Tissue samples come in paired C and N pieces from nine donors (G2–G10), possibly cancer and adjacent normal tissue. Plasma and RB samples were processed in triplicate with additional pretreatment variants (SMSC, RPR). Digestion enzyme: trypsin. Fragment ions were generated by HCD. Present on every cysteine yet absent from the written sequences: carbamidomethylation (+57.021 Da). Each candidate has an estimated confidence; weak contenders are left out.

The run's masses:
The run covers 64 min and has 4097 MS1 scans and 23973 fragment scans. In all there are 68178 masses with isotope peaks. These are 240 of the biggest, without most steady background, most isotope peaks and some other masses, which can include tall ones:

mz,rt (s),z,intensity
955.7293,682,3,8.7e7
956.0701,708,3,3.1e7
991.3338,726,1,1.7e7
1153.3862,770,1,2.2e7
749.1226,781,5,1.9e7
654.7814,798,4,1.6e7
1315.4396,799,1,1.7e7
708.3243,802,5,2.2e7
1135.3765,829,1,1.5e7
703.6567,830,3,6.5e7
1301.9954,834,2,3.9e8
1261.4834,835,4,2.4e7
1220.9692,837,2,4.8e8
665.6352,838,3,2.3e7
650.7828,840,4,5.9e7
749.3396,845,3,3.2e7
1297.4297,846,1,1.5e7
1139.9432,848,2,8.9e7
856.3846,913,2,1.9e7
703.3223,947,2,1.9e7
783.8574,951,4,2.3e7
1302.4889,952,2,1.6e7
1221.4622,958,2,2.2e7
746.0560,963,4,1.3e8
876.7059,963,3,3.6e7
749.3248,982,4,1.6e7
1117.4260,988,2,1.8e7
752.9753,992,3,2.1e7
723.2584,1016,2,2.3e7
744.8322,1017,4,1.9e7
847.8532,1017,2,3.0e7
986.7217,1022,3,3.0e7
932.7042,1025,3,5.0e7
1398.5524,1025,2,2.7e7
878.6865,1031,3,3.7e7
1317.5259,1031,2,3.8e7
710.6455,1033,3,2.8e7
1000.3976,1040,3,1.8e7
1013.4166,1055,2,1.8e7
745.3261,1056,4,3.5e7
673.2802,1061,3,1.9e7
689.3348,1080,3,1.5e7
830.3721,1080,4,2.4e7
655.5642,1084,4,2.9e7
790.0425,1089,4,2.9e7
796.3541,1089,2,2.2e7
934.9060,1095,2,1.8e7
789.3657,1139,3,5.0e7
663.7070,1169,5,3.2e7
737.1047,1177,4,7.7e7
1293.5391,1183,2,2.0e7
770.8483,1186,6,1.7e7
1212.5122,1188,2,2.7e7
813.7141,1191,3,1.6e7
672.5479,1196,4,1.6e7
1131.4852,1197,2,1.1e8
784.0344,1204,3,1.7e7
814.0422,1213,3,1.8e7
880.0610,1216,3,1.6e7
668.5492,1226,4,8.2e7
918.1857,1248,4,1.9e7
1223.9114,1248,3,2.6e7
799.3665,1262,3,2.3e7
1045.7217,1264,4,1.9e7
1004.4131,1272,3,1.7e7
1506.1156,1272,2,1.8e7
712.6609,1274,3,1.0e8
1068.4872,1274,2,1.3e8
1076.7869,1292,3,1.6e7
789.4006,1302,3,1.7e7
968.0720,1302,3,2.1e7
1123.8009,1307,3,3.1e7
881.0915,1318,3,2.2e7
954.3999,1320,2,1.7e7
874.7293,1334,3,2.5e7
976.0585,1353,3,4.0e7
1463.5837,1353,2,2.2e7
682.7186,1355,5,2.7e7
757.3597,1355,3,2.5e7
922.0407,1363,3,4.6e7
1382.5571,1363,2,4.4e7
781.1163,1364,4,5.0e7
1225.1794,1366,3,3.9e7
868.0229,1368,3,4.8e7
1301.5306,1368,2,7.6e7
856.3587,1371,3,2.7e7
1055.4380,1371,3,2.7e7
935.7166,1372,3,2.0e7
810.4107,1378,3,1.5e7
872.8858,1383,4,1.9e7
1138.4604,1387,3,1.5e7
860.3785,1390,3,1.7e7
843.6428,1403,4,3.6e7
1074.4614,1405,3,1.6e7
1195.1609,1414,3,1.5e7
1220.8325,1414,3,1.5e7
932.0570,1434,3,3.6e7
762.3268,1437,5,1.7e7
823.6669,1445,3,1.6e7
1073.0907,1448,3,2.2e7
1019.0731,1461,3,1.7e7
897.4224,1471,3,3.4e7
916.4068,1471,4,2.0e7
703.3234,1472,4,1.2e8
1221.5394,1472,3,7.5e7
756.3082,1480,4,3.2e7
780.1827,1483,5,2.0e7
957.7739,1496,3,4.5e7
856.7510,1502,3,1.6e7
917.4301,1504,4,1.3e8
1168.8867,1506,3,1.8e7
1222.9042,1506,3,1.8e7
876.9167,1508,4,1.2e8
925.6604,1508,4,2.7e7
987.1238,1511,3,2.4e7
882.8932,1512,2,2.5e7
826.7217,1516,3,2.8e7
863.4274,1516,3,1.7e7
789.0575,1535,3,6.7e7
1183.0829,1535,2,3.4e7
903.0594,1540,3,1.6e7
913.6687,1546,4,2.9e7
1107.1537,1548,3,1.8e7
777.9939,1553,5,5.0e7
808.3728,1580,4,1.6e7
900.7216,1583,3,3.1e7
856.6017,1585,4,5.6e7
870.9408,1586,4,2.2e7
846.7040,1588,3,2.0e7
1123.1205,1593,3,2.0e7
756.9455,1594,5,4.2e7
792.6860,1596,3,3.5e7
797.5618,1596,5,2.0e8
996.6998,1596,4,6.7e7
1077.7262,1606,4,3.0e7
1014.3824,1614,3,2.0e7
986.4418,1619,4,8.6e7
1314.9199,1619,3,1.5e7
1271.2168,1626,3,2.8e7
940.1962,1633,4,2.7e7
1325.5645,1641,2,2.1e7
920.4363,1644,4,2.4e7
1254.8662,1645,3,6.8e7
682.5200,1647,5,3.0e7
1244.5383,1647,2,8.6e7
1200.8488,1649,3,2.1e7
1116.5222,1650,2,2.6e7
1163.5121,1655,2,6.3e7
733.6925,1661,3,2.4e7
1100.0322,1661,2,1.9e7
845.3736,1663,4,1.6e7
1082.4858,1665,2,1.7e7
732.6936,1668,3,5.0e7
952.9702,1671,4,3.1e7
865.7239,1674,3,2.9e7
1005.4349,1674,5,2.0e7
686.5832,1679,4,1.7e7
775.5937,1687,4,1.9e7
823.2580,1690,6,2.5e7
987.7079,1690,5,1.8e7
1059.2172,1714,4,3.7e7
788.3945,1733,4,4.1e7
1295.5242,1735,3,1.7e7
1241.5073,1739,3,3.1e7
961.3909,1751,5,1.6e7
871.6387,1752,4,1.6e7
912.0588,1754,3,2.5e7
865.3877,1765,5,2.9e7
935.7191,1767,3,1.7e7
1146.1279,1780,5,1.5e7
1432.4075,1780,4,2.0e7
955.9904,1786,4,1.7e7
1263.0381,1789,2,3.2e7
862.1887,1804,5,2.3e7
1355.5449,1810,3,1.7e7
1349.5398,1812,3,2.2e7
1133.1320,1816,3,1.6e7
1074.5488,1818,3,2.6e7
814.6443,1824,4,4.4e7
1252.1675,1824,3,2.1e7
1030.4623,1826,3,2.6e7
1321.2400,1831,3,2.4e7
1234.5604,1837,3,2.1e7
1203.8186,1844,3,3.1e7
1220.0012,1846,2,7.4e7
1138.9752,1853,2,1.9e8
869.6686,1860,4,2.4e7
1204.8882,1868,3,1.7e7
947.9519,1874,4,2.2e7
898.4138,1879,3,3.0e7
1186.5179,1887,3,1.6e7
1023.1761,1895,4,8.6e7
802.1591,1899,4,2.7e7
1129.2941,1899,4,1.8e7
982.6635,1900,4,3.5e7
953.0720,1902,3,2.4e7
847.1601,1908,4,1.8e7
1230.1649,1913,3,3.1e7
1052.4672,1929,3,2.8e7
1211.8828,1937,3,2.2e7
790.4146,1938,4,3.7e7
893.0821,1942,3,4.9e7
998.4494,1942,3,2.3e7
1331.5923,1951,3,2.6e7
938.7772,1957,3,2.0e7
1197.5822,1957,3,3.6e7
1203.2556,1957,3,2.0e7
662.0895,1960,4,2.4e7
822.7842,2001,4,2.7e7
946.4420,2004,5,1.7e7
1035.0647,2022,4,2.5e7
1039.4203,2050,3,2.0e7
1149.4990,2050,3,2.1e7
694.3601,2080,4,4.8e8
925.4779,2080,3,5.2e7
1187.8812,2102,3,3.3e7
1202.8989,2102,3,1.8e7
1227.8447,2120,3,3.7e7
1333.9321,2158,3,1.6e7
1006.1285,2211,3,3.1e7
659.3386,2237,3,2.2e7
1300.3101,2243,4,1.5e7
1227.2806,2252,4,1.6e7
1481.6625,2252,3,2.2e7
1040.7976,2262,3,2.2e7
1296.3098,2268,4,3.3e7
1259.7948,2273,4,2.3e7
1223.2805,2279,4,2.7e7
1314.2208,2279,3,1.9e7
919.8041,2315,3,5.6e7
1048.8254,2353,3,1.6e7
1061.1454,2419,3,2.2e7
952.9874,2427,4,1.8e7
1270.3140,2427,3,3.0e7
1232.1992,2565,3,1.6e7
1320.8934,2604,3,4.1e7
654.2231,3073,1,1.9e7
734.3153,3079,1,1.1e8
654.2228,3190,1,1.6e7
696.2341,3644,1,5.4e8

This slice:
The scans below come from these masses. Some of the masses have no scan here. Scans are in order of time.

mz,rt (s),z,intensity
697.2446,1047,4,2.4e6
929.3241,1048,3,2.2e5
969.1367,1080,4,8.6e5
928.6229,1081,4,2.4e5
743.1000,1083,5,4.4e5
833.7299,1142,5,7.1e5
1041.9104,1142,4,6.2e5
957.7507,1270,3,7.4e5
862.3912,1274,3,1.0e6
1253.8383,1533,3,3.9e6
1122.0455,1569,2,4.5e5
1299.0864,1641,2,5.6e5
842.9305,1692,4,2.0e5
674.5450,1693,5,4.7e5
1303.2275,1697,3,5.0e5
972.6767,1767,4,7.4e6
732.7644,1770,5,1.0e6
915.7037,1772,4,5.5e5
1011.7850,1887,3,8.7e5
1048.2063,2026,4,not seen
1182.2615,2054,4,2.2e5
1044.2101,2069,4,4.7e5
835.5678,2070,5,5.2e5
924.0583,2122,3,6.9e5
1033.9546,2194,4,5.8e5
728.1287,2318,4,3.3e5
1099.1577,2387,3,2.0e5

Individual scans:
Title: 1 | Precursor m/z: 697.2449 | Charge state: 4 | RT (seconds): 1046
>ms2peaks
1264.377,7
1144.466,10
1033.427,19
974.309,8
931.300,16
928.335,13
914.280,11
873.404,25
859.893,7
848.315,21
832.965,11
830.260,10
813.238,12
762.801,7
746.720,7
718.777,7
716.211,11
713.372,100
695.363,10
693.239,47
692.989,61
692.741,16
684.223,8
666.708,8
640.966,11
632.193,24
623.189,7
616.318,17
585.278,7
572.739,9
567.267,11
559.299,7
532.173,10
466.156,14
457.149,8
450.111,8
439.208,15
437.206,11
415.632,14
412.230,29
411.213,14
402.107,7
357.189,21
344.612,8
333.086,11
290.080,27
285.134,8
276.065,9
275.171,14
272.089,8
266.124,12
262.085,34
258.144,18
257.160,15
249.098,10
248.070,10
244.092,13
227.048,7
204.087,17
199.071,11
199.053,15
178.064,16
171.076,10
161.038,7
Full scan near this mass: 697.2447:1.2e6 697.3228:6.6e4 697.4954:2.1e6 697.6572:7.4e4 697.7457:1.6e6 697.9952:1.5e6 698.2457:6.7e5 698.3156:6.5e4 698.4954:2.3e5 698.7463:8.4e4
Best hit: CECEHNTCGDSCDQCCPGFHQK
How sure: 99%
Not ruled out: none
Marked peaks: 713.372 is y6 | 692.989 is p-NH3++++ | 693.239 is p-NH3++++ isotope | 262.085 is a2 | 412.230 is y3 | 290.080 is b2 | 873.404 is y7 | 632.193 is b10++ | 357.189 is y6++ | 848.315 is y14++ | 1033.427 is y8 | 258.144 is y2-NH3 | 616.318 is y5 | 931.300 is b7 | 692.741 is p-H2O++++ | 257.160 is y2-H2O | 439.208 is internal PGFH | 275.171 is y2 | 415.632 is b6++ | 466.156 is b7++ | 928.335 is y15++ | 244.092 is internal DQ | 266.124 is internal HQ | 813.238 is b13++ | 832.965 is y20+++ | 914.280 is b7-NH3 | 567.267 is internal PGFHQ | 333.086 is internal CGD | 716.211 is b5 | 437.206 is y7++ | 248.070 is internal SC | 1144.466 is y9-NH3 | 830.260 is b6 | 276.065 is internal CD | 572.739 is y9-NH3++ | 285.134 is internal FH | 457.149 is b7-H2O++ | 666.708 is b11-H2O++ | 450.111 is b3 | 623.189 is b10-H2O++ | 718.777 is y11++ | 559.299 is y4 | 746.720 is b12-H2O++

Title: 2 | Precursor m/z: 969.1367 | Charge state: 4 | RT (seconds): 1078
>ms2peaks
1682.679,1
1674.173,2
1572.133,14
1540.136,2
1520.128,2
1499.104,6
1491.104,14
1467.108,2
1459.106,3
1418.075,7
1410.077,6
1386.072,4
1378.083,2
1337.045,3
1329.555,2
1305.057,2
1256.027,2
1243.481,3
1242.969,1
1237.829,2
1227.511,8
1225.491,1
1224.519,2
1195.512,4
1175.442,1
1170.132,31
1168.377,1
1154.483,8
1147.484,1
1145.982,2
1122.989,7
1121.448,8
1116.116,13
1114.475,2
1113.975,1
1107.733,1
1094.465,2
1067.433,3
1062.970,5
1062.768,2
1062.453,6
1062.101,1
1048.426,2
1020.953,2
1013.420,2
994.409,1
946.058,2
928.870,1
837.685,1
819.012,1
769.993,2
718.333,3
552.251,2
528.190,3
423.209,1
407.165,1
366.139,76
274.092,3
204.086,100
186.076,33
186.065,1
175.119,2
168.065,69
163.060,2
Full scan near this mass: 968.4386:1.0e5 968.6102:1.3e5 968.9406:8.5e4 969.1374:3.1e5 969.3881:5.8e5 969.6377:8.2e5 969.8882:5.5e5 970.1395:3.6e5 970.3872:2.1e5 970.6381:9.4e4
Best hit: unidentified

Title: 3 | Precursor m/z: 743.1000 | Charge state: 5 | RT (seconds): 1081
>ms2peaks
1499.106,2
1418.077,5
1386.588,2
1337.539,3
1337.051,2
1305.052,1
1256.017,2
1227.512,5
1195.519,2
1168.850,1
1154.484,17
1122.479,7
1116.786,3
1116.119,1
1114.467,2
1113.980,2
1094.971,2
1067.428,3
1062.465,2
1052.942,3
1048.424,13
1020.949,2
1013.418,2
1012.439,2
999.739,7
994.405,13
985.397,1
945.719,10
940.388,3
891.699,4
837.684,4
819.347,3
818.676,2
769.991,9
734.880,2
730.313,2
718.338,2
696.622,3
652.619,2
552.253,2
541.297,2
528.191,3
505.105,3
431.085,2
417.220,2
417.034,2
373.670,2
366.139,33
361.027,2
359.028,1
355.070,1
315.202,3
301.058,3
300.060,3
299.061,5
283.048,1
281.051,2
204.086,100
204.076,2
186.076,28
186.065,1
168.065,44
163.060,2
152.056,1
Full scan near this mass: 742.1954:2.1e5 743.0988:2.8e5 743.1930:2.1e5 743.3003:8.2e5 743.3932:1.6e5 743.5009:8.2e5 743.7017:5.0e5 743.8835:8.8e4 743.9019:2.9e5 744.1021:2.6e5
Best hit: RHEEGHM(ox)LN(HexNAc4Hex4Fuc1)CTCFGQGR
How sure: 90%
Not ruled out: none
Marked peaks: 204.086 is ox HexNAc | 168.065 is ox HexNAc-2H2O | 366.139 is ox HexHexNAc | 186.076 is ox HexNAc-H2O | 1154.484 is Y1++ | 945.719 is Y4+++ | 769.991 is Y1+++ | 999.739 is Y5+++ | 1227.512 is Y1+Fuc++ | 1418.077 is Y4++ | 891.699 is Y3+++ | 837.684 is Y2+++ | 1052.942 is Y0++ | 528.191 is ox Hex2HexNAc | 1256.017 is Y2++ | 1499.106 is Y5++ | 373.670 is b6++ | 552.253 is b4 | 1195.519 is y10-NH3 | 818.676 is Y1+Fuc+++ | 417.220 is y4 | 1337.051 is Y3++ | 985.397 is y8

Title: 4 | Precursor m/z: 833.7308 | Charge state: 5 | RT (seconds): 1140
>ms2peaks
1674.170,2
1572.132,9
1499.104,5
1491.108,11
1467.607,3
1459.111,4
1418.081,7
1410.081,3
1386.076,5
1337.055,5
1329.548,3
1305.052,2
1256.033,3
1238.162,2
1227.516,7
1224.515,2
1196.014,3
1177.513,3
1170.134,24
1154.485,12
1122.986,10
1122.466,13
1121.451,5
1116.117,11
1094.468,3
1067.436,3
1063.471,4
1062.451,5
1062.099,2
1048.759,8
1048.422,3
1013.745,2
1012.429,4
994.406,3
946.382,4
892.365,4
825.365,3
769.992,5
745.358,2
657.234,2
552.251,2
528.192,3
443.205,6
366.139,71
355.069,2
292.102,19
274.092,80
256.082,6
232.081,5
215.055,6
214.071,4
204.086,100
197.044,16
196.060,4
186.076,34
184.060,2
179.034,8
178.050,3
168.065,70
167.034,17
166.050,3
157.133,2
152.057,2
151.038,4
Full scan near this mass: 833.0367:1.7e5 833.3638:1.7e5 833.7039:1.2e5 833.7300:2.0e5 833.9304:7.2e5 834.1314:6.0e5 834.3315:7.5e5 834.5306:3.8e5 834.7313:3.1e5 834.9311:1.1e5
Best hit: no reliable match

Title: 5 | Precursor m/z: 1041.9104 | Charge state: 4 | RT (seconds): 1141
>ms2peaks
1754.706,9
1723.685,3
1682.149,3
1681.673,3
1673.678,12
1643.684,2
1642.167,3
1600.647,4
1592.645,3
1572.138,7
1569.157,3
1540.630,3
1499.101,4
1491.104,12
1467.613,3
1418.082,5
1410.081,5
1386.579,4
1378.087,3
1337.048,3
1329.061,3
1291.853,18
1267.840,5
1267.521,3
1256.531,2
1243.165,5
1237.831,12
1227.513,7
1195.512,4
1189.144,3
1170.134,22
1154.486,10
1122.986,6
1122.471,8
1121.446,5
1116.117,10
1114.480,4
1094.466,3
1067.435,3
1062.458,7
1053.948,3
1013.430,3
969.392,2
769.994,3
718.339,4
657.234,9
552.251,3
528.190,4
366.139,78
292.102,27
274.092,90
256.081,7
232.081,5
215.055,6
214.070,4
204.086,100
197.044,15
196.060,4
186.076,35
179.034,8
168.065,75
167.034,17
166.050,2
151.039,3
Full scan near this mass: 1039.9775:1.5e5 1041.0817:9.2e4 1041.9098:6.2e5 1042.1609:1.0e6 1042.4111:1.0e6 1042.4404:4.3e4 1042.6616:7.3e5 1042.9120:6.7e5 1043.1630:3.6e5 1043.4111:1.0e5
Best hit: not identified

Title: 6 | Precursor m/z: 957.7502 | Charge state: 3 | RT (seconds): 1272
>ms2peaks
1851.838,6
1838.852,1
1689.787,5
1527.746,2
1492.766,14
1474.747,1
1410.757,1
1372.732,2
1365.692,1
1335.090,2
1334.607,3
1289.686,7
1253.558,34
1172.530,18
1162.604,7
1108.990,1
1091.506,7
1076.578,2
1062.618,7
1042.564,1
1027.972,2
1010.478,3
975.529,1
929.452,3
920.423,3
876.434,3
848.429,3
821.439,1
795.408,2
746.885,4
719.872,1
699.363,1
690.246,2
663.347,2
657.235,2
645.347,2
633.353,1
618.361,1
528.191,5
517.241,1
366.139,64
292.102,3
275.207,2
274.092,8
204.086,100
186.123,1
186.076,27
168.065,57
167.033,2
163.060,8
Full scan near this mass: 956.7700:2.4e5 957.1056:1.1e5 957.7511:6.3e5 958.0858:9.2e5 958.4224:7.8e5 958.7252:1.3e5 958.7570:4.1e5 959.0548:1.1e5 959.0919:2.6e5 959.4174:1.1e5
Best hit: NVTAQICIDKK, glycosylated (about 1582 Da of glycan, composition uncertain)
How sure: 90%
Not ruled out: none
Marked peaks: 204.086 is ox HexNAc | 366.139 is ox HexHexNAc | 168.065 is ox HexNAc-2H2O | 186.076 is ox HexNAc-H2O | 1492.766 is Y1 | 1289.686 is Y0 | 1091.506 is Y5++ | 528.191 is ox Hex2HexNAc | 746.885 is Y1++ | 848.429 is Y2++ | 1010.478 is Y4++ | 929.452 is Y3++ | 1076.578 is y9 | 663.347 is y5 | 645.347 is y5-H2O | 275.207 is y2 | 517.241 is internal CIDK | 186.123 is a2 | 975.529 is y8

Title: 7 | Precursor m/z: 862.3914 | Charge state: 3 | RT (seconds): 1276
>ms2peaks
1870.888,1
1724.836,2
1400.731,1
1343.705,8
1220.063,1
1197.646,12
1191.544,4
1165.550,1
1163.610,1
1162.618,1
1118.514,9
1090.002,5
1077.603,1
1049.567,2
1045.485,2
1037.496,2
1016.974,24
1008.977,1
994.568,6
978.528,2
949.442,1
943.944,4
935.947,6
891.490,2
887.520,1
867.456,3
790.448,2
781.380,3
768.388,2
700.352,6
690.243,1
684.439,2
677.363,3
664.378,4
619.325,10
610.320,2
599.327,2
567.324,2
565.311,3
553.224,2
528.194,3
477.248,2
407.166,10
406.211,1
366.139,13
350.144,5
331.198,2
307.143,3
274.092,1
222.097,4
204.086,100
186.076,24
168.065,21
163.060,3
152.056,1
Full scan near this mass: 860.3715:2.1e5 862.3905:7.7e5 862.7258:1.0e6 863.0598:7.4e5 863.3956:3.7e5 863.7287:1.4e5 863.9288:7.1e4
Best hit: NVTLHVPSK, glycosylated (about 1591 Da of glycan, composition uncertain)
How sure: 90%
Not ruled out: none
Marked peaks: 204.086 is ox HexNAc | 186.076 is ox HexNAc-H2O | 168.065 is ox HexNAc-2H2O | 366.139 is ox HexHexNAc | 1197.646 is Y1 | 1343.705 is Y1+Fuc | 994.568 is Y0 | 664.378 is b6 | 943.944 is Y5++ | 565.311 is b5 | 528.194 is ox Hex2HexNAc | 599.327 is Y1++ | 331.198 is y3 | 1724.836 is Y4 | 567.324 is y5 | 1400.731 is Y2

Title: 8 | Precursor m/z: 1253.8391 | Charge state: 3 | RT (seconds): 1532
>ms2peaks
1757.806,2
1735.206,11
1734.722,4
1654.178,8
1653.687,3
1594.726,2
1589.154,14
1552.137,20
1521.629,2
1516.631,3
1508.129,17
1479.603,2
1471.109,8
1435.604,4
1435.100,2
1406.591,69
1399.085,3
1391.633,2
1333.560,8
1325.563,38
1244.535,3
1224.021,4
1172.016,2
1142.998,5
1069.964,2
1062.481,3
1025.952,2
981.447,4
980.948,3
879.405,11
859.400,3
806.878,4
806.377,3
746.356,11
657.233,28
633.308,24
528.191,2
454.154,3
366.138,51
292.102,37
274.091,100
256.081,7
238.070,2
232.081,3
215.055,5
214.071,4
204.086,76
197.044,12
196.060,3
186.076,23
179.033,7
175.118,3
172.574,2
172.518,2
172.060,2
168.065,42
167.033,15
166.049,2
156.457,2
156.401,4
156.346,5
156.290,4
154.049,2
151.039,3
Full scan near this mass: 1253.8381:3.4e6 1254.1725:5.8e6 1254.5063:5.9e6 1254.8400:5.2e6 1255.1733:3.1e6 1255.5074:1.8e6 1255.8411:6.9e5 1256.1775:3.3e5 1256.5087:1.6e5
Best hit: unassigned

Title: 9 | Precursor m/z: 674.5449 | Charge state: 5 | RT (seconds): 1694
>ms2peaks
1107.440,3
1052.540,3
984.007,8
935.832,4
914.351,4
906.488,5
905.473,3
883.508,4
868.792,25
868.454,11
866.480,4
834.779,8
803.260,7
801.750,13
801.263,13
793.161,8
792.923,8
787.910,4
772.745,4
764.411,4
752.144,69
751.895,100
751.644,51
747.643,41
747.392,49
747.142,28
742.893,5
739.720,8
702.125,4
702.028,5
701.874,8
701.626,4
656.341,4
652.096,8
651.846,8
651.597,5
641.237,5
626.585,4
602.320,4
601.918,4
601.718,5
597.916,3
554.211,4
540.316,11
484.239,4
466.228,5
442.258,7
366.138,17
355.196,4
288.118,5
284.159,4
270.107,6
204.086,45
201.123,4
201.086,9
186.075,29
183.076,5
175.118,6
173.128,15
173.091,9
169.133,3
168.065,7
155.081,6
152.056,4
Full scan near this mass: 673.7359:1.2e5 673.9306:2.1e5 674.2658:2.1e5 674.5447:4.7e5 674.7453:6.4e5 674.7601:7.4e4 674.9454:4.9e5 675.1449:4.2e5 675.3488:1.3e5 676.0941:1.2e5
Best hit: EASITVSVLHGTHSGPSYTPVPGSTRPIR + O-linked sugar of composition HexNAc1Hex1 (+365.132 Da) (site open)
How sure: 90%
Not ruled out: none
Marked peaks: 751.895 is Y0++++ isotope | 752.144 is Y0++++ 2nd isotope | 751.644 is Y0++++ | 204.086 is ox HexNAc | 186.075 is ox HexNAc-H2O | 868.792 is y25+++ isotope | 366.138 is ox HexHexNAc | 801.750 is y23+++ | 868.454 is y25+++ | 540.316 is y10++ | 201.086 is b2 | 173.091 is a2 | 834.779 is y24+++ | 739.720 is y21+++ | 792.923 is y15++ | 984.007 is y19++ | 442.258 is y8++ | 168.065 is ox HexNAc-2H2O | 175.118 is y1 | 270.107 is b3-H2O | 288.118 is b3 | 183.076 is b2-H2O | 702.028 is y20+++ | 764.411 is y14++ | 866.480 is y8-NH3 | 883.508 is y8 | 484.239 is b5-H2O | 656.341 is y19+++ | 772.745 is y22+++ | 1052.540 is y20++

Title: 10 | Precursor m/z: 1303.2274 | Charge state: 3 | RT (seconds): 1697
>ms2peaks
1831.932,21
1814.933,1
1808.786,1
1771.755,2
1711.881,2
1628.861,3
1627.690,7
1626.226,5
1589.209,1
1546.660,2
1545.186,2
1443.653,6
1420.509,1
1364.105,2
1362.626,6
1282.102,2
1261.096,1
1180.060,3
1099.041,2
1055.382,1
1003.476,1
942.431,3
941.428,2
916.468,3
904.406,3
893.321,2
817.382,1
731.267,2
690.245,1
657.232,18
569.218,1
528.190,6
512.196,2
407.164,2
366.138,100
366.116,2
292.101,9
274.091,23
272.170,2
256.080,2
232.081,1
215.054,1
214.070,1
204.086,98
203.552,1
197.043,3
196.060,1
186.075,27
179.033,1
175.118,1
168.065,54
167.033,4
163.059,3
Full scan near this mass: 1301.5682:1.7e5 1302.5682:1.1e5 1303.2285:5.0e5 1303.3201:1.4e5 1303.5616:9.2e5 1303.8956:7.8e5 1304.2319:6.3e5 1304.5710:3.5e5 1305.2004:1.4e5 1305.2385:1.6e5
Best hit: LLLTANVSSENNTPR plus an N-glycan near 2279 Da; its composition is open
How sure: 90%
Not ruled out: none
Marked peaks: 366.138 is ox HexHexNAc | 204.086 is ox HexNAc | 168.065 is ox HexNAc-2H2O | 186.075 is ox HexNAc-H2O | 274.091 is ox NeuAc-H2O | 1831.932 is Y1 | 657.232 is ox HexHexNAcNeuAc | 292.101 is ox NeuAc | 528.190 is ox Hex2HexNAc | 904.406 is y8 | 916.468 is Y1++ | 1628.861 is Y0 | 1180.060 is Y4++ | 1099.041 is Y3++ | 272.170 is y2 | 1261.096 is Y5++ | 175.118 is y1 | 817.382 is y7 | 1003.476 is y9

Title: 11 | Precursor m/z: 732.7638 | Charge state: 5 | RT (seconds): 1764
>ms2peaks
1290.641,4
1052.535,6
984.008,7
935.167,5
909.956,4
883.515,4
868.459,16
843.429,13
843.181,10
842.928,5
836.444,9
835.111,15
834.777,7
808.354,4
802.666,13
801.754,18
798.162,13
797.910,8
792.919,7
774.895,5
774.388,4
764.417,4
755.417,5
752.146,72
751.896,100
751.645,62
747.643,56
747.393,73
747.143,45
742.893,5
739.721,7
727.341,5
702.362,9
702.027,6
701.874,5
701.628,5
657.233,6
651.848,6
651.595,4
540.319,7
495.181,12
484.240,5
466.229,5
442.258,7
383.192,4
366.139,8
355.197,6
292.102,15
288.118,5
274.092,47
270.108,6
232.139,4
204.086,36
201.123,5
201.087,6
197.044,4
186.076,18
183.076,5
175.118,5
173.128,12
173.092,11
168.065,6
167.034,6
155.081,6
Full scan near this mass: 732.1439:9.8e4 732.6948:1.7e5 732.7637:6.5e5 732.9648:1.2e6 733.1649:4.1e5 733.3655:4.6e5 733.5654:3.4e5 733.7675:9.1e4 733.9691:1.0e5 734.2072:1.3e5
Best hit: EASITVSVLHGTHSGPSYTPVPGSTRPIR, carrying O-linked sugar of composition HexNAc1Hex1NeuAc1 (+656.228 Da) at an undetermined site
How sure: 90%
Not ruled out: none
Marked peaks: 751.896 is Y0++++ isotope | 752.146 is Y0++++ 2nd isotope | 751.645 is Y0++++ | 274.092 is ox NeuAc-H2O | 204.086 is ox HexNAc | 186.076 is ox HexNAc-H2O | 801.754 is y23+++ | 868.459 is y25+++ | 292.102 is ox NeuAc | 835.111 is y24+++ isotope | 173.092 is a2 | 702.362 is y20+++ isotope | 836.444 is y16++ | 366.139 is ox HexHexNAc | 540.319 is y10++ | 442.258 is y8++ | 739.721 is y21+++ | 834.777 is y24+++ | 984.008 is y19++ | 702.027 is y20+++ | 270.108 is b3-H2O | 201.087 is b2 | 168.065 is ox HexNAc-2H2O | 657.233 is ox HexHexNAcNeuAc | 1052.535 is y20++ | 484.240 is b5-H2O | 183.076 is b2-H2O | 288.118 is b3 | 755.417 is y14-H2O++ | 935.167 is y27+++ | 175.118 is y1 | 383.192 is b4-H2O | 883.515 is y8 | 764.417 is y14++

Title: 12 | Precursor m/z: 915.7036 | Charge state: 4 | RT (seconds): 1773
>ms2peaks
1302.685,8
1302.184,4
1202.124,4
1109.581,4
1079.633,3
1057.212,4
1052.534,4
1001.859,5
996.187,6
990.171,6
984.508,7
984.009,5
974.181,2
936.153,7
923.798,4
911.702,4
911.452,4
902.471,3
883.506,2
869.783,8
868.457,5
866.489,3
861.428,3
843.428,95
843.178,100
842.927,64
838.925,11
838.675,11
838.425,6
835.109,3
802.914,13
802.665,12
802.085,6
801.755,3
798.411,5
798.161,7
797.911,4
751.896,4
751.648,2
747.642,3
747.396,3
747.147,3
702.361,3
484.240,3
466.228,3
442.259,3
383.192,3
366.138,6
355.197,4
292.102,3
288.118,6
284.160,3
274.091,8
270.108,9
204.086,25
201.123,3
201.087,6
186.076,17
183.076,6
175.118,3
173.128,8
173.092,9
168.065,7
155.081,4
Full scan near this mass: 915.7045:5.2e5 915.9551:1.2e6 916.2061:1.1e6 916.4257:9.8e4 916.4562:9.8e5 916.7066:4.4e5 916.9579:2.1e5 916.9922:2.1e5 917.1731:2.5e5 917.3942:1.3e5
Best hit: no confident match

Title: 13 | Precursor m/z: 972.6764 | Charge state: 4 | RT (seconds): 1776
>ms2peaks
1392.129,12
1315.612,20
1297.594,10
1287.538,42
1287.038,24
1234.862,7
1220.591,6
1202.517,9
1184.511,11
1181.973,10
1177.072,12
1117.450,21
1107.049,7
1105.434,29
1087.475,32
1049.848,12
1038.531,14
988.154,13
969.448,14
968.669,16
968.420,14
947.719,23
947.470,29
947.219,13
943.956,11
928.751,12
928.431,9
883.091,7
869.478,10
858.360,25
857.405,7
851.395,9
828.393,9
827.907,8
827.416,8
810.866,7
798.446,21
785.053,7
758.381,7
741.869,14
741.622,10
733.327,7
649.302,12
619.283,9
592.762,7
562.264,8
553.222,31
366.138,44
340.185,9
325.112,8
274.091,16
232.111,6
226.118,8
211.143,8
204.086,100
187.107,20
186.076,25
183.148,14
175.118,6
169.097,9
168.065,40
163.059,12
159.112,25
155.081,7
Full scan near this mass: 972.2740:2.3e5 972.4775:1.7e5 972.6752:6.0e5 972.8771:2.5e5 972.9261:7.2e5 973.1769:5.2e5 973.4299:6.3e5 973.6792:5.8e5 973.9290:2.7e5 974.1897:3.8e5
Best hit: SVVCMTNHVSSLPLEGCGNN(deam)RPAEATPCDNGPCTGK
How sure: 45%
Not ruled out: SVVCMTNHVSSLPLEGCGN(deam)NRPAEATPCDNGPCTGK (confidence 35%); something unlisted (confidence 20%)
The fragments leave the site open.
Marked peaks (best match): 1287.538 is y24++ isotope | 553.222 is y10++ | 1105.434 is y10 | 159.112 is a2 | 858.360 is y24+++ | 1287.038 is y24++ | 1117.450 is y21++ | 187.107 is b2 | 1315.612 is b12 | 968.669 is p-NH3++++ isotope | 968.420 is p-NH3++++ | 649.302 is b12-H2O++ | 1392.129 is b26++ | 1184.511 is b11-H2O | 1297.594 is b12-H2O | 1181.973 is y22++ | 928.431 is b26+++ | 619.283 is y6 | 169.097 is b2-H2O | 340.185 is internal PLE | 1202.517 is b11 | 827.907 is b15++ | 562.264 is y5 | 592.762 is b11-H2O++ | 733.327 is y7

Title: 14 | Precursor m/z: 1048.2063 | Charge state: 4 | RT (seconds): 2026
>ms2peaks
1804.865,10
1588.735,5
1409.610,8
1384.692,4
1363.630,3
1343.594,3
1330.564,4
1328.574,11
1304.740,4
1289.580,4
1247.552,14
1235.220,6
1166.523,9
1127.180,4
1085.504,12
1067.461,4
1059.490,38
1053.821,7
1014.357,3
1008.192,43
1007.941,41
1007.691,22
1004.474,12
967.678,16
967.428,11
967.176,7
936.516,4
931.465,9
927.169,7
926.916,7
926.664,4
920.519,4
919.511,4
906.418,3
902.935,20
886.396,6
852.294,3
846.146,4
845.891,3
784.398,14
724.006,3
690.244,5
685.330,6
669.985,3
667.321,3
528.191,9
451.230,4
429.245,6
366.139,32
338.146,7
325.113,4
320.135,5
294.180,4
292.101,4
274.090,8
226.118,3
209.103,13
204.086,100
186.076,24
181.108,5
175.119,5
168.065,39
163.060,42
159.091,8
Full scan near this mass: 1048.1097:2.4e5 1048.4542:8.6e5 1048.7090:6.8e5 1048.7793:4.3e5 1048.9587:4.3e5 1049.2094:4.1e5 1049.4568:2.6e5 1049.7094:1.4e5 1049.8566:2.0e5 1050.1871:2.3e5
Best hit: HAELSFVFLTDGVTGNDSLHESAHSM(ox)R plus an N-glycan near 1216 Da; its composition is open
How sure: 90%
Not ruled out: none
Marked peaks: 204.086 is ox HexNAc | 168.065 is ox HexNAc-2H2O | 1059.490 is Y1+++ | 366.139 is ox HexHexNAc | 186.076 is ox HexNAc-H2O | 967.678 is Y5++++ 2nd isotope | 784.398 is b7 | 209.103 is b2 | 967.428 is Y5++++ isotope | 931.465 is b8 | 528.191 is ox Hex2HexNAc | 338.146 is b3 | 926.916 is Y4++++ isotope | 967.176 is Y5++++ | 927.169 is Y4++++ 2nd isotope | 1235.220 is Y4+++ | 685.330 is b6 | 1588.735 is Y1++ | 320.135 is b3-H2O | 175.119 is y1 | 181.108 is a2 | 926.664 is Y4++++ | 451.230 is b4 | 1127.180 is Y2+++ | 906.418 is y8-CH4SO | 667.321 is b6-H2O | 226.118 is b4++

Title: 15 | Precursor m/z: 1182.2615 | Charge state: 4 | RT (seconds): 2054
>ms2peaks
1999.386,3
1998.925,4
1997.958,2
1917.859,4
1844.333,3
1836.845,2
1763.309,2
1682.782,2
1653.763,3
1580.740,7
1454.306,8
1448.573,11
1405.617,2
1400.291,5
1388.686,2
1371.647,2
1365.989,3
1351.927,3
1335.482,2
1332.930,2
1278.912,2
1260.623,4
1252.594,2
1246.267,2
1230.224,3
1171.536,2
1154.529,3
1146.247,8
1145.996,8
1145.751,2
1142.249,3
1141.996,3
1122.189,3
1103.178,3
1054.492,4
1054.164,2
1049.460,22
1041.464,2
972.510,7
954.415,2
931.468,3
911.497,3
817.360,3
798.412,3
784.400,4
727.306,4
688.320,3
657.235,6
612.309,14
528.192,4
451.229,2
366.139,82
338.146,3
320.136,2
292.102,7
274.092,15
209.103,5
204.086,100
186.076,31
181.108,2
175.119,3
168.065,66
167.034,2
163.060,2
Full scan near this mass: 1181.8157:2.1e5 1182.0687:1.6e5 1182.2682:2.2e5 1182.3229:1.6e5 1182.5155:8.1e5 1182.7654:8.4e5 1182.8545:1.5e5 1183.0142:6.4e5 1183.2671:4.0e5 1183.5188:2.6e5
Best hit: HAELSFVFLTDGVTGNDSLHESAHSMR carrying about 1769 Da of N-glycan of unsettled composition
How sure: 90%
Not ruled out: none
Marked peaks: 204.086 is ox HexNAc | 366.139 is ox HexHexNAc | 168.065 is ox HexNAc-2H2O | 186.076 is ox HexNAc-H2O | 1580.740 is Y1++ | 209.103 is b2 | 528.192 is ox Hex2HexNAc | 784.400 is b7 | 1054.492 is Y1+++ isotope | 1260.623 is b11 | 1844.333 is Y4++ | 688.320 is y6 | 175.119 is y1 | 1154.529 is y10 | 1653.763 is Y1+Fuc++ | 931.468 is b8 | 338.146 is b3 | 817.360 is y7 | 1763.309 is Y3++ | 954.415 is y8 | 451.229 is b4 | 181.108 is a2 | 320.136 is b3-H2O | 1054.164 is Y1+++

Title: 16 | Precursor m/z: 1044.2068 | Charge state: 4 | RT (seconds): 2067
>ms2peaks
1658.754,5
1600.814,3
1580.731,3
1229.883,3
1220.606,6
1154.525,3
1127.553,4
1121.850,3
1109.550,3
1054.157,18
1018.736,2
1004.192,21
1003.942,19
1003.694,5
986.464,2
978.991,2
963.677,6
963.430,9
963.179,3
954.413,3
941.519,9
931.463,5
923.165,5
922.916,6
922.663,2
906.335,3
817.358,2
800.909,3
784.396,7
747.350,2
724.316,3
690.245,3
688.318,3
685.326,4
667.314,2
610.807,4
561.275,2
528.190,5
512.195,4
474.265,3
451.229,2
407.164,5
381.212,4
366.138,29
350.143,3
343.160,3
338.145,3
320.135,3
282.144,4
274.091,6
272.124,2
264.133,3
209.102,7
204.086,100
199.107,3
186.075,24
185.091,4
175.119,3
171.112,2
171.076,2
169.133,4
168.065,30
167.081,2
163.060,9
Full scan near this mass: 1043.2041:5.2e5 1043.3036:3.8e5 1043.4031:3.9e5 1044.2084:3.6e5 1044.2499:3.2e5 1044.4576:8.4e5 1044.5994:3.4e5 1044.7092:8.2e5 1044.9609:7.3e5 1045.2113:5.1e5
Best hit: HAELSFVFLTDGVTGNDSLHESAHSMR, glycosylated (about 1216 Da of glycan, composition uncertain)
How sure: 90%
Not ruled out: none
Marked peaks: 204.086 is ox HexNAc | 168.065 is ox HexNAc-2H2O | 366.138 is ox HexHexNAc | 186.075 is ox HexNAc-H2O | 1054.157 is Y1+++ | 963.430 is Y5++++ isotope | 784.396 is b7 | 209.102 is b2 | 922.916 is Y4++++ isotope | 963.677 is Y5++++ 2nd isotope | 931.463 is b8 | 923.165 is Y4++++ 2nd isotope | 528.190 is ox Hex2HexNAc | 685.326 is b6 | 963.179 is Y5++++ | 1229.883 is Y4+++ | 954.413 is y8 | 1580.731 is Y1++ | 688.318 is y6 | 1121.850 is Y2+++ | 338.145 is b3 | 175.119 is y1 | 320.135 is b3-H2O | 1154.525 is y10 | 817.358 is y7 | 986.464 is Y0+++ | 451.229 is b4 | 922.663 is Y4++++ | 272.124 is internal DGV | 667.314 is b6-H2O

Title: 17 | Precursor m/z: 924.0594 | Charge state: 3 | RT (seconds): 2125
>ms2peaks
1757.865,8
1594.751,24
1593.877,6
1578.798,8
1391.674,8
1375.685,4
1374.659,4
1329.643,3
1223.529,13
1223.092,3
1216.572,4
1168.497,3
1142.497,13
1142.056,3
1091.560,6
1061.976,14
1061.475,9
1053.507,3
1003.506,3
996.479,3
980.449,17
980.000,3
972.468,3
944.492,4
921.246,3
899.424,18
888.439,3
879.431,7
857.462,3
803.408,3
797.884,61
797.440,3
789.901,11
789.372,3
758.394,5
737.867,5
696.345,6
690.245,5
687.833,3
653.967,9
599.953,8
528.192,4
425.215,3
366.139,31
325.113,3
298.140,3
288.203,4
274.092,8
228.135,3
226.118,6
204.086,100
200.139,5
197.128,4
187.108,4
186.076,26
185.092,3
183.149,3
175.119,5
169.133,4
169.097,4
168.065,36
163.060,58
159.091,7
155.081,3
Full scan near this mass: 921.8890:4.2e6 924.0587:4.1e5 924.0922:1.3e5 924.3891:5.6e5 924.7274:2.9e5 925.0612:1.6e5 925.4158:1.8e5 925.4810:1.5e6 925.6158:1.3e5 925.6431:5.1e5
Best hit: WNFSVGHFELR carrying about 1378 Da of N-glycan of unsettled composition
How sure: 90%
Not ruled out: none
Marked peaks: 204.086 is ox HexNAc | 797.884 is Y1++ | 168.065 is ox HexNAc-2H2O | 366.139 is ox HexHexNAc | 186.076 is ox HexNAc-H2O | 1594.751 is Y1 | 899.424 is Y2++ | 980.449 is Y3++ | 1061.976 is Y4++ isotope | 1142.497 is Y5++ | 1061.475 is Y4++ | 653.967 is Y3+++ | 1391.674 is Y0 | 599.953 is Y2+++ | 159.091 is immonium W | 1091.560 is y9 | 696.345 is Y0++ | 175.119 is y1 | 758.394 is y6 | 528.192 is ox Hex2HexNAc | 169.097 is internal SV-H2O | 944.492 is y8 | 288.203 is y2 | 187.108 is internal SV | 857.462 is y7

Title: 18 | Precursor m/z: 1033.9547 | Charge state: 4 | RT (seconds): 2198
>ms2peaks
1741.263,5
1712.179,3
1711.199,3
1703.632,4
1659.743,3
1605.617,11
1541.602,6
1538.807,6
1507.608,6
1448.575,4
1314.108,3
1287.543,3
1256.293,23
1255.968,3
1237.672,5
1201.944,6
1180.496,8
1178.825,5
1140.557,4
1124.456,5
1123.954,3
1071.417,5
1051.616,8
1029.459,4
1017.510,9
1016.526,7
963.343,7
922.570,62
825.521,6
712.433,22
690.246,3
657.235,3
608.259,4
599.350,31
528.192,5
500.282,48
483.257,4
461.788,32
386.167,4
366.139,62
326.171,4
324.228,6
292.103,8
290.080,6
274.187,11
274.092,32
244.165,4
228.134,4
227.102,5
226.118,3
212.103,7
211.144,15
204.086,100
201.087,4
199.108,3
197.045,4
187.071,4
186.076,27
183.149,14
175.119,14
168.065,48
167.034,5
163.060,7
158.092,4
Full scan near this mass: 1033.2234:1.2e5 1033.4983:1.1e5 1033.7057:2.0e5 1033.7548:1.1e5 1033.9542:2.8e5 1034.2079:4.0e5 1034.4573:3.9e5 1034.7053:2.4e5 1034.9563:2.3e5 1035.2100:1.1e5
Best hit: AEGQSCESNPNLGYPCNHVMLSCCEGEEPLIVPEVR with an M+1 precursor
How sure: 85%
Not ruled out: something unlisted (confidence 15%)
Marked peaks: 922.570 is y8 | 500.282 is y4 | 461.788 is y8++ | 599.350 is y5 | 712.433 is y6 | 175.119 is y1 | 274.187 is y2 | 1605.617 is b28++ | 1051.616 is y9 | 963.343 is b9 | 825.521 is y7 | 1507.608 is b14 | 324.228 is internal PLI | 1237.672 is y11 | 386.167 is b4 | 608.259 is internal PCNHV | 326.171 is internal VPE | 483.257 is y4-NH3 | 201.087 is b2 | 158.092 is y1-NH3

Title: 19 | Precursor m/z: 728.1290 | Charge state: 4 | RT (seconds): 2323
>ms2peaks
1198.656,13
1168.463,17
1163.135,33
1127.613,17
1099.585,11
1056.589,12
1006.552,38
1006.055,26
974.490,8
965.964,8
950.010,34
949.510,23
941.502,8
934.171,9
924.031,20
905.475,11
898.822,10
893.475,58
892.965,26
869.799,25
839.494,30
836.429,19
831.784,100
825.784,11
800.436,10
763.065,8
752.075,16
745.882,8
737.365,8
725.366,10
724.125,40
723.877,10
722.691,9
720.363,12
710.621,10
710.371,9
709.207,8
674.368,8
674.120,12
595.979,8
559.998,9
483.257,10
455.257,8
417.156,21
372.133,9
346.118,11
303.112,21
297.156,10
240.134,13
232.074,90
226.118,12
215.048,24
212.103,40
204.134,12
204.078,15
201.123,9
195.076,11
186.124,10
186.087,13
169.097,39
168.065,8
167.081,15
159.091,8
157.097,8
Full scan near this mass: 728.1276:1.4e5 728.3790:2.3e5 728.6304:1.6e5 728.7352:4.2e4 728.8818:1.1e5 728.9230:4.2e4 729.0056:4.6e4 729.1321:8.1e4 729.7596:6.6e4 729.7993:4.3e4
Best hit: ACANPAAGSVILLENLRFHVEEEGKGK
How sure: 90%
Not ruled out: none
Marked peaks: 831.784 is y23+++ | 232.074 is b2 | 893.475 is y25+++ | 212.103 is internal NP | 169.097 is internal PA | 1006.552 is y17++ isotope | 950.010 is b18++ isotope | 1163.135 is y21++ | 1006.055 is y17++ | 892.965 is y15++ | 869.799 is y24+++ | 949.510 is b18++ | 303.112 is b3 | 417.156 is b4 | 836.429 is y14++ | 1127.613 is y20++ | 752.075 is y20+++ | 204.078 is a2 | 186.087 is internal AN | 1198.656 is y22++ | 240.134 is internal PAA | 204.134 is y2 | 346.118 is internal CAN | 483.257 is internal PAAGSV | 297.156 is internal PAAG | 186.124 is y2-H2O | 710.621 is y26++++ isotope | 723.877 is p-NH3++++ | 710.371 is y26++++

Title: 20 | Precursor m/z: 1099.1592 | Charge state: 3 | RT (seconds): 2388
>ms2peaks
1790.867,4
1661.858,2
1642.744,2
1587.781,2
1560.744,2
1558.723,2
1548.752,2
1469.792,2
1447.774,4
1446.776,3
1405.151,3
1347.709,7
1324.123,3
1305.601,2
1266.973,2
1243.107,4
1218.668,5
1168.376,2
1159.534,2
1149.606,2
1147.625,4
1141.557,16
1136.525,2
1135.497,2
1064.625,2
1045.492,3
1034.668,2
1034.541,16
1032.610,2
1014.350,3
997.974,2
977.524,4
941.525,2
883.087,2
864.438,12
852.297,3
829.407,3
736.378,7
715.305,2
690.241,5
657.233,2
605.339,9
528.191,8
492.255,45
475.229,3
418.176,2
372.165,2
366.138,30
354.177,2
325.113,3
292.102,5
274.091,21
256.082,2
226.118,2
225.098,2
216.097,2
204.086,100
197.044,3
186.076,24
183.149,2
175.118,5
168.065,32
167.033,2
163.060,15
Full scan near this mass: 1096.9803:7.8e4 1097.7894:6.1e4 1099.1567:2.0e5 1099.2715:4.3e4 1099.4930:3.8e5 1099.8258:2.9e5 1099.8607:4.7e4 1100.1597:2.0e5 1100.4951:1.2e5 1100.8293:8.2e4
Best hit: AMNTSQVEALGIQMLPGYR carrying about 1216 Da of N-glycan of unsettled composition
How sure: 90%
Not ruled out: none
Marked peaks: 204.086 is ox HexNAc | 492.255 is y4 | 168.065 is ox HexNAc-2H2O | 366.138 is ox HexHexNAc | 186.076 is ox HexNAc-H2O | 1034.541 is y9 | 1141.557 is Y1++ | 864.438 is y7 | 605.339 is y5 | 528.191 is ox Hex2HexNAc | 1347.709 is y12 | 736.378 is y6 | 175.118 is y1 | 1218.668 is y11 | 1147.625 is y10 | 1447.774 is y13 isotope | 977.524 is y8 | 1243.107 is Y2++ | 1045.492 is b10 | 1446.776 is y13 | 1405.151 is Y4++ | 475.229 is y4-NH3 | 1324.123 is Y3++ | 418.176 is b4 | 1587.781 is b15 | 715.305 is b7-NH3 | 1661.858 is y15 | 883.087 is Y3+++ | 216.097 is internal NT

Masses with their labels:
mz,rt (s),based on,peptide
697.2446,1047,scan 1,CECEHNTCGDSCDQCCPGFHQK
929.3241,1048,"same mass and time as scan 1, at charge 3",CECEHNTCGDSCDQCCPGFHQK
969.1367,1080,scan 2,no label
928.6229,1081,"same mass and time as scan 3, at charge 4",RHEEGHM(ox)LN(HexNAc4Hex4Fuc1)CTCFGQGR
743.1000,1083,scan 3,RHEEGHM(ox)LN(HexNAc4Hex4Fuc1)CTCFGQGR
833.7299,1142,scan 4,no label
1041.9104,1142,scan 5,no label
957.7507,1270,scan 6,NVTAQICIDKK carrying about 1582 Da of N-glycan of unsettled composition
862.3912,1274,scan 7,"NVTLHVPSK, glycosylated (about 1591 Da of glycan, composition uncertain)"
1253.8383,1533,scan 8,no label
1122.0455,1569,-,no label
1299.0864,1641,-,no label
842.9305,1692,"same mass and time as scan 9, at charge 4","EASITVSVLHGTHSGPSYTPVPGSTRPIR, carrying O-linked sugar of composition HexNAc1Hex1 (+365.132 Da) at an undetermined site"
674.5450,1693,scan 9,EASITVSVLHGTHSGPSYTPVPGSTRPIR with O-linked sugar of composition HexNAc1Hex1 (+365.132 Da) (unlocalised)
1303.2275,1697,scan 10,"LLLTANVSSENNTPR with an N-glycan of about 2279 Da, composition not settled"
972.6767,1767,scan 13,SVVCMTNHVSSLPLEGCGNN(deam)RPAEATPCDNGPCTGK (site uncertain)
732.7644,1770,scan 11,"EASITVSVLHGTHSGPSYTPVPGSTRPIR plus O-linked sugar of composition HexNAc1Hex1NeuAc1 (+656.228 Da), site not determined"
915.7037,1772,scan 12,no label
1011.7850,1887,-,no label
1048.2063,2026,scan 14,"HAELSFVFLTDGVTGNDSLHESAHSM(ox)R, glycosylated (about 1216 Da of glycan, composition uncertain)"
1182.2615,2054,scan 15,HAELSFVFLTDGVTGNDSLHESAHSMR carrying about 1769 Da of N-glycan of unsettled composition
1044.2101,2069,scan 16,HAELSFVFLTDGVTGNDSLHESAHSMR plus an N-glycan near 1216 Da; its composition is open
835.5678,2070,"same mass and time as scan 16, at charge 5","HAELSFVFLTDGVTGNDSLHESAHSMR with an N-glycan of about 1216 Da, composition not settled"
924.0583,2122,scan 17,"WNFSVGHFELR, glycosylated (about 1378 Da of glycan, composition uncertain)"
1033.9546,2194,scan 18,AEGQSCESNPNLGYPCNHVMLSCCEGEEPLIVPEVR with an M+1 precursor
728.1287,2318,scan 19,ACANPAAGSVILLENLRFHVEEEGKGK
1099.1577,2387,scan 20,AMNTSQVEALGIQMLPGYR carrying about 1216 Da of N-glycan of unsettled composition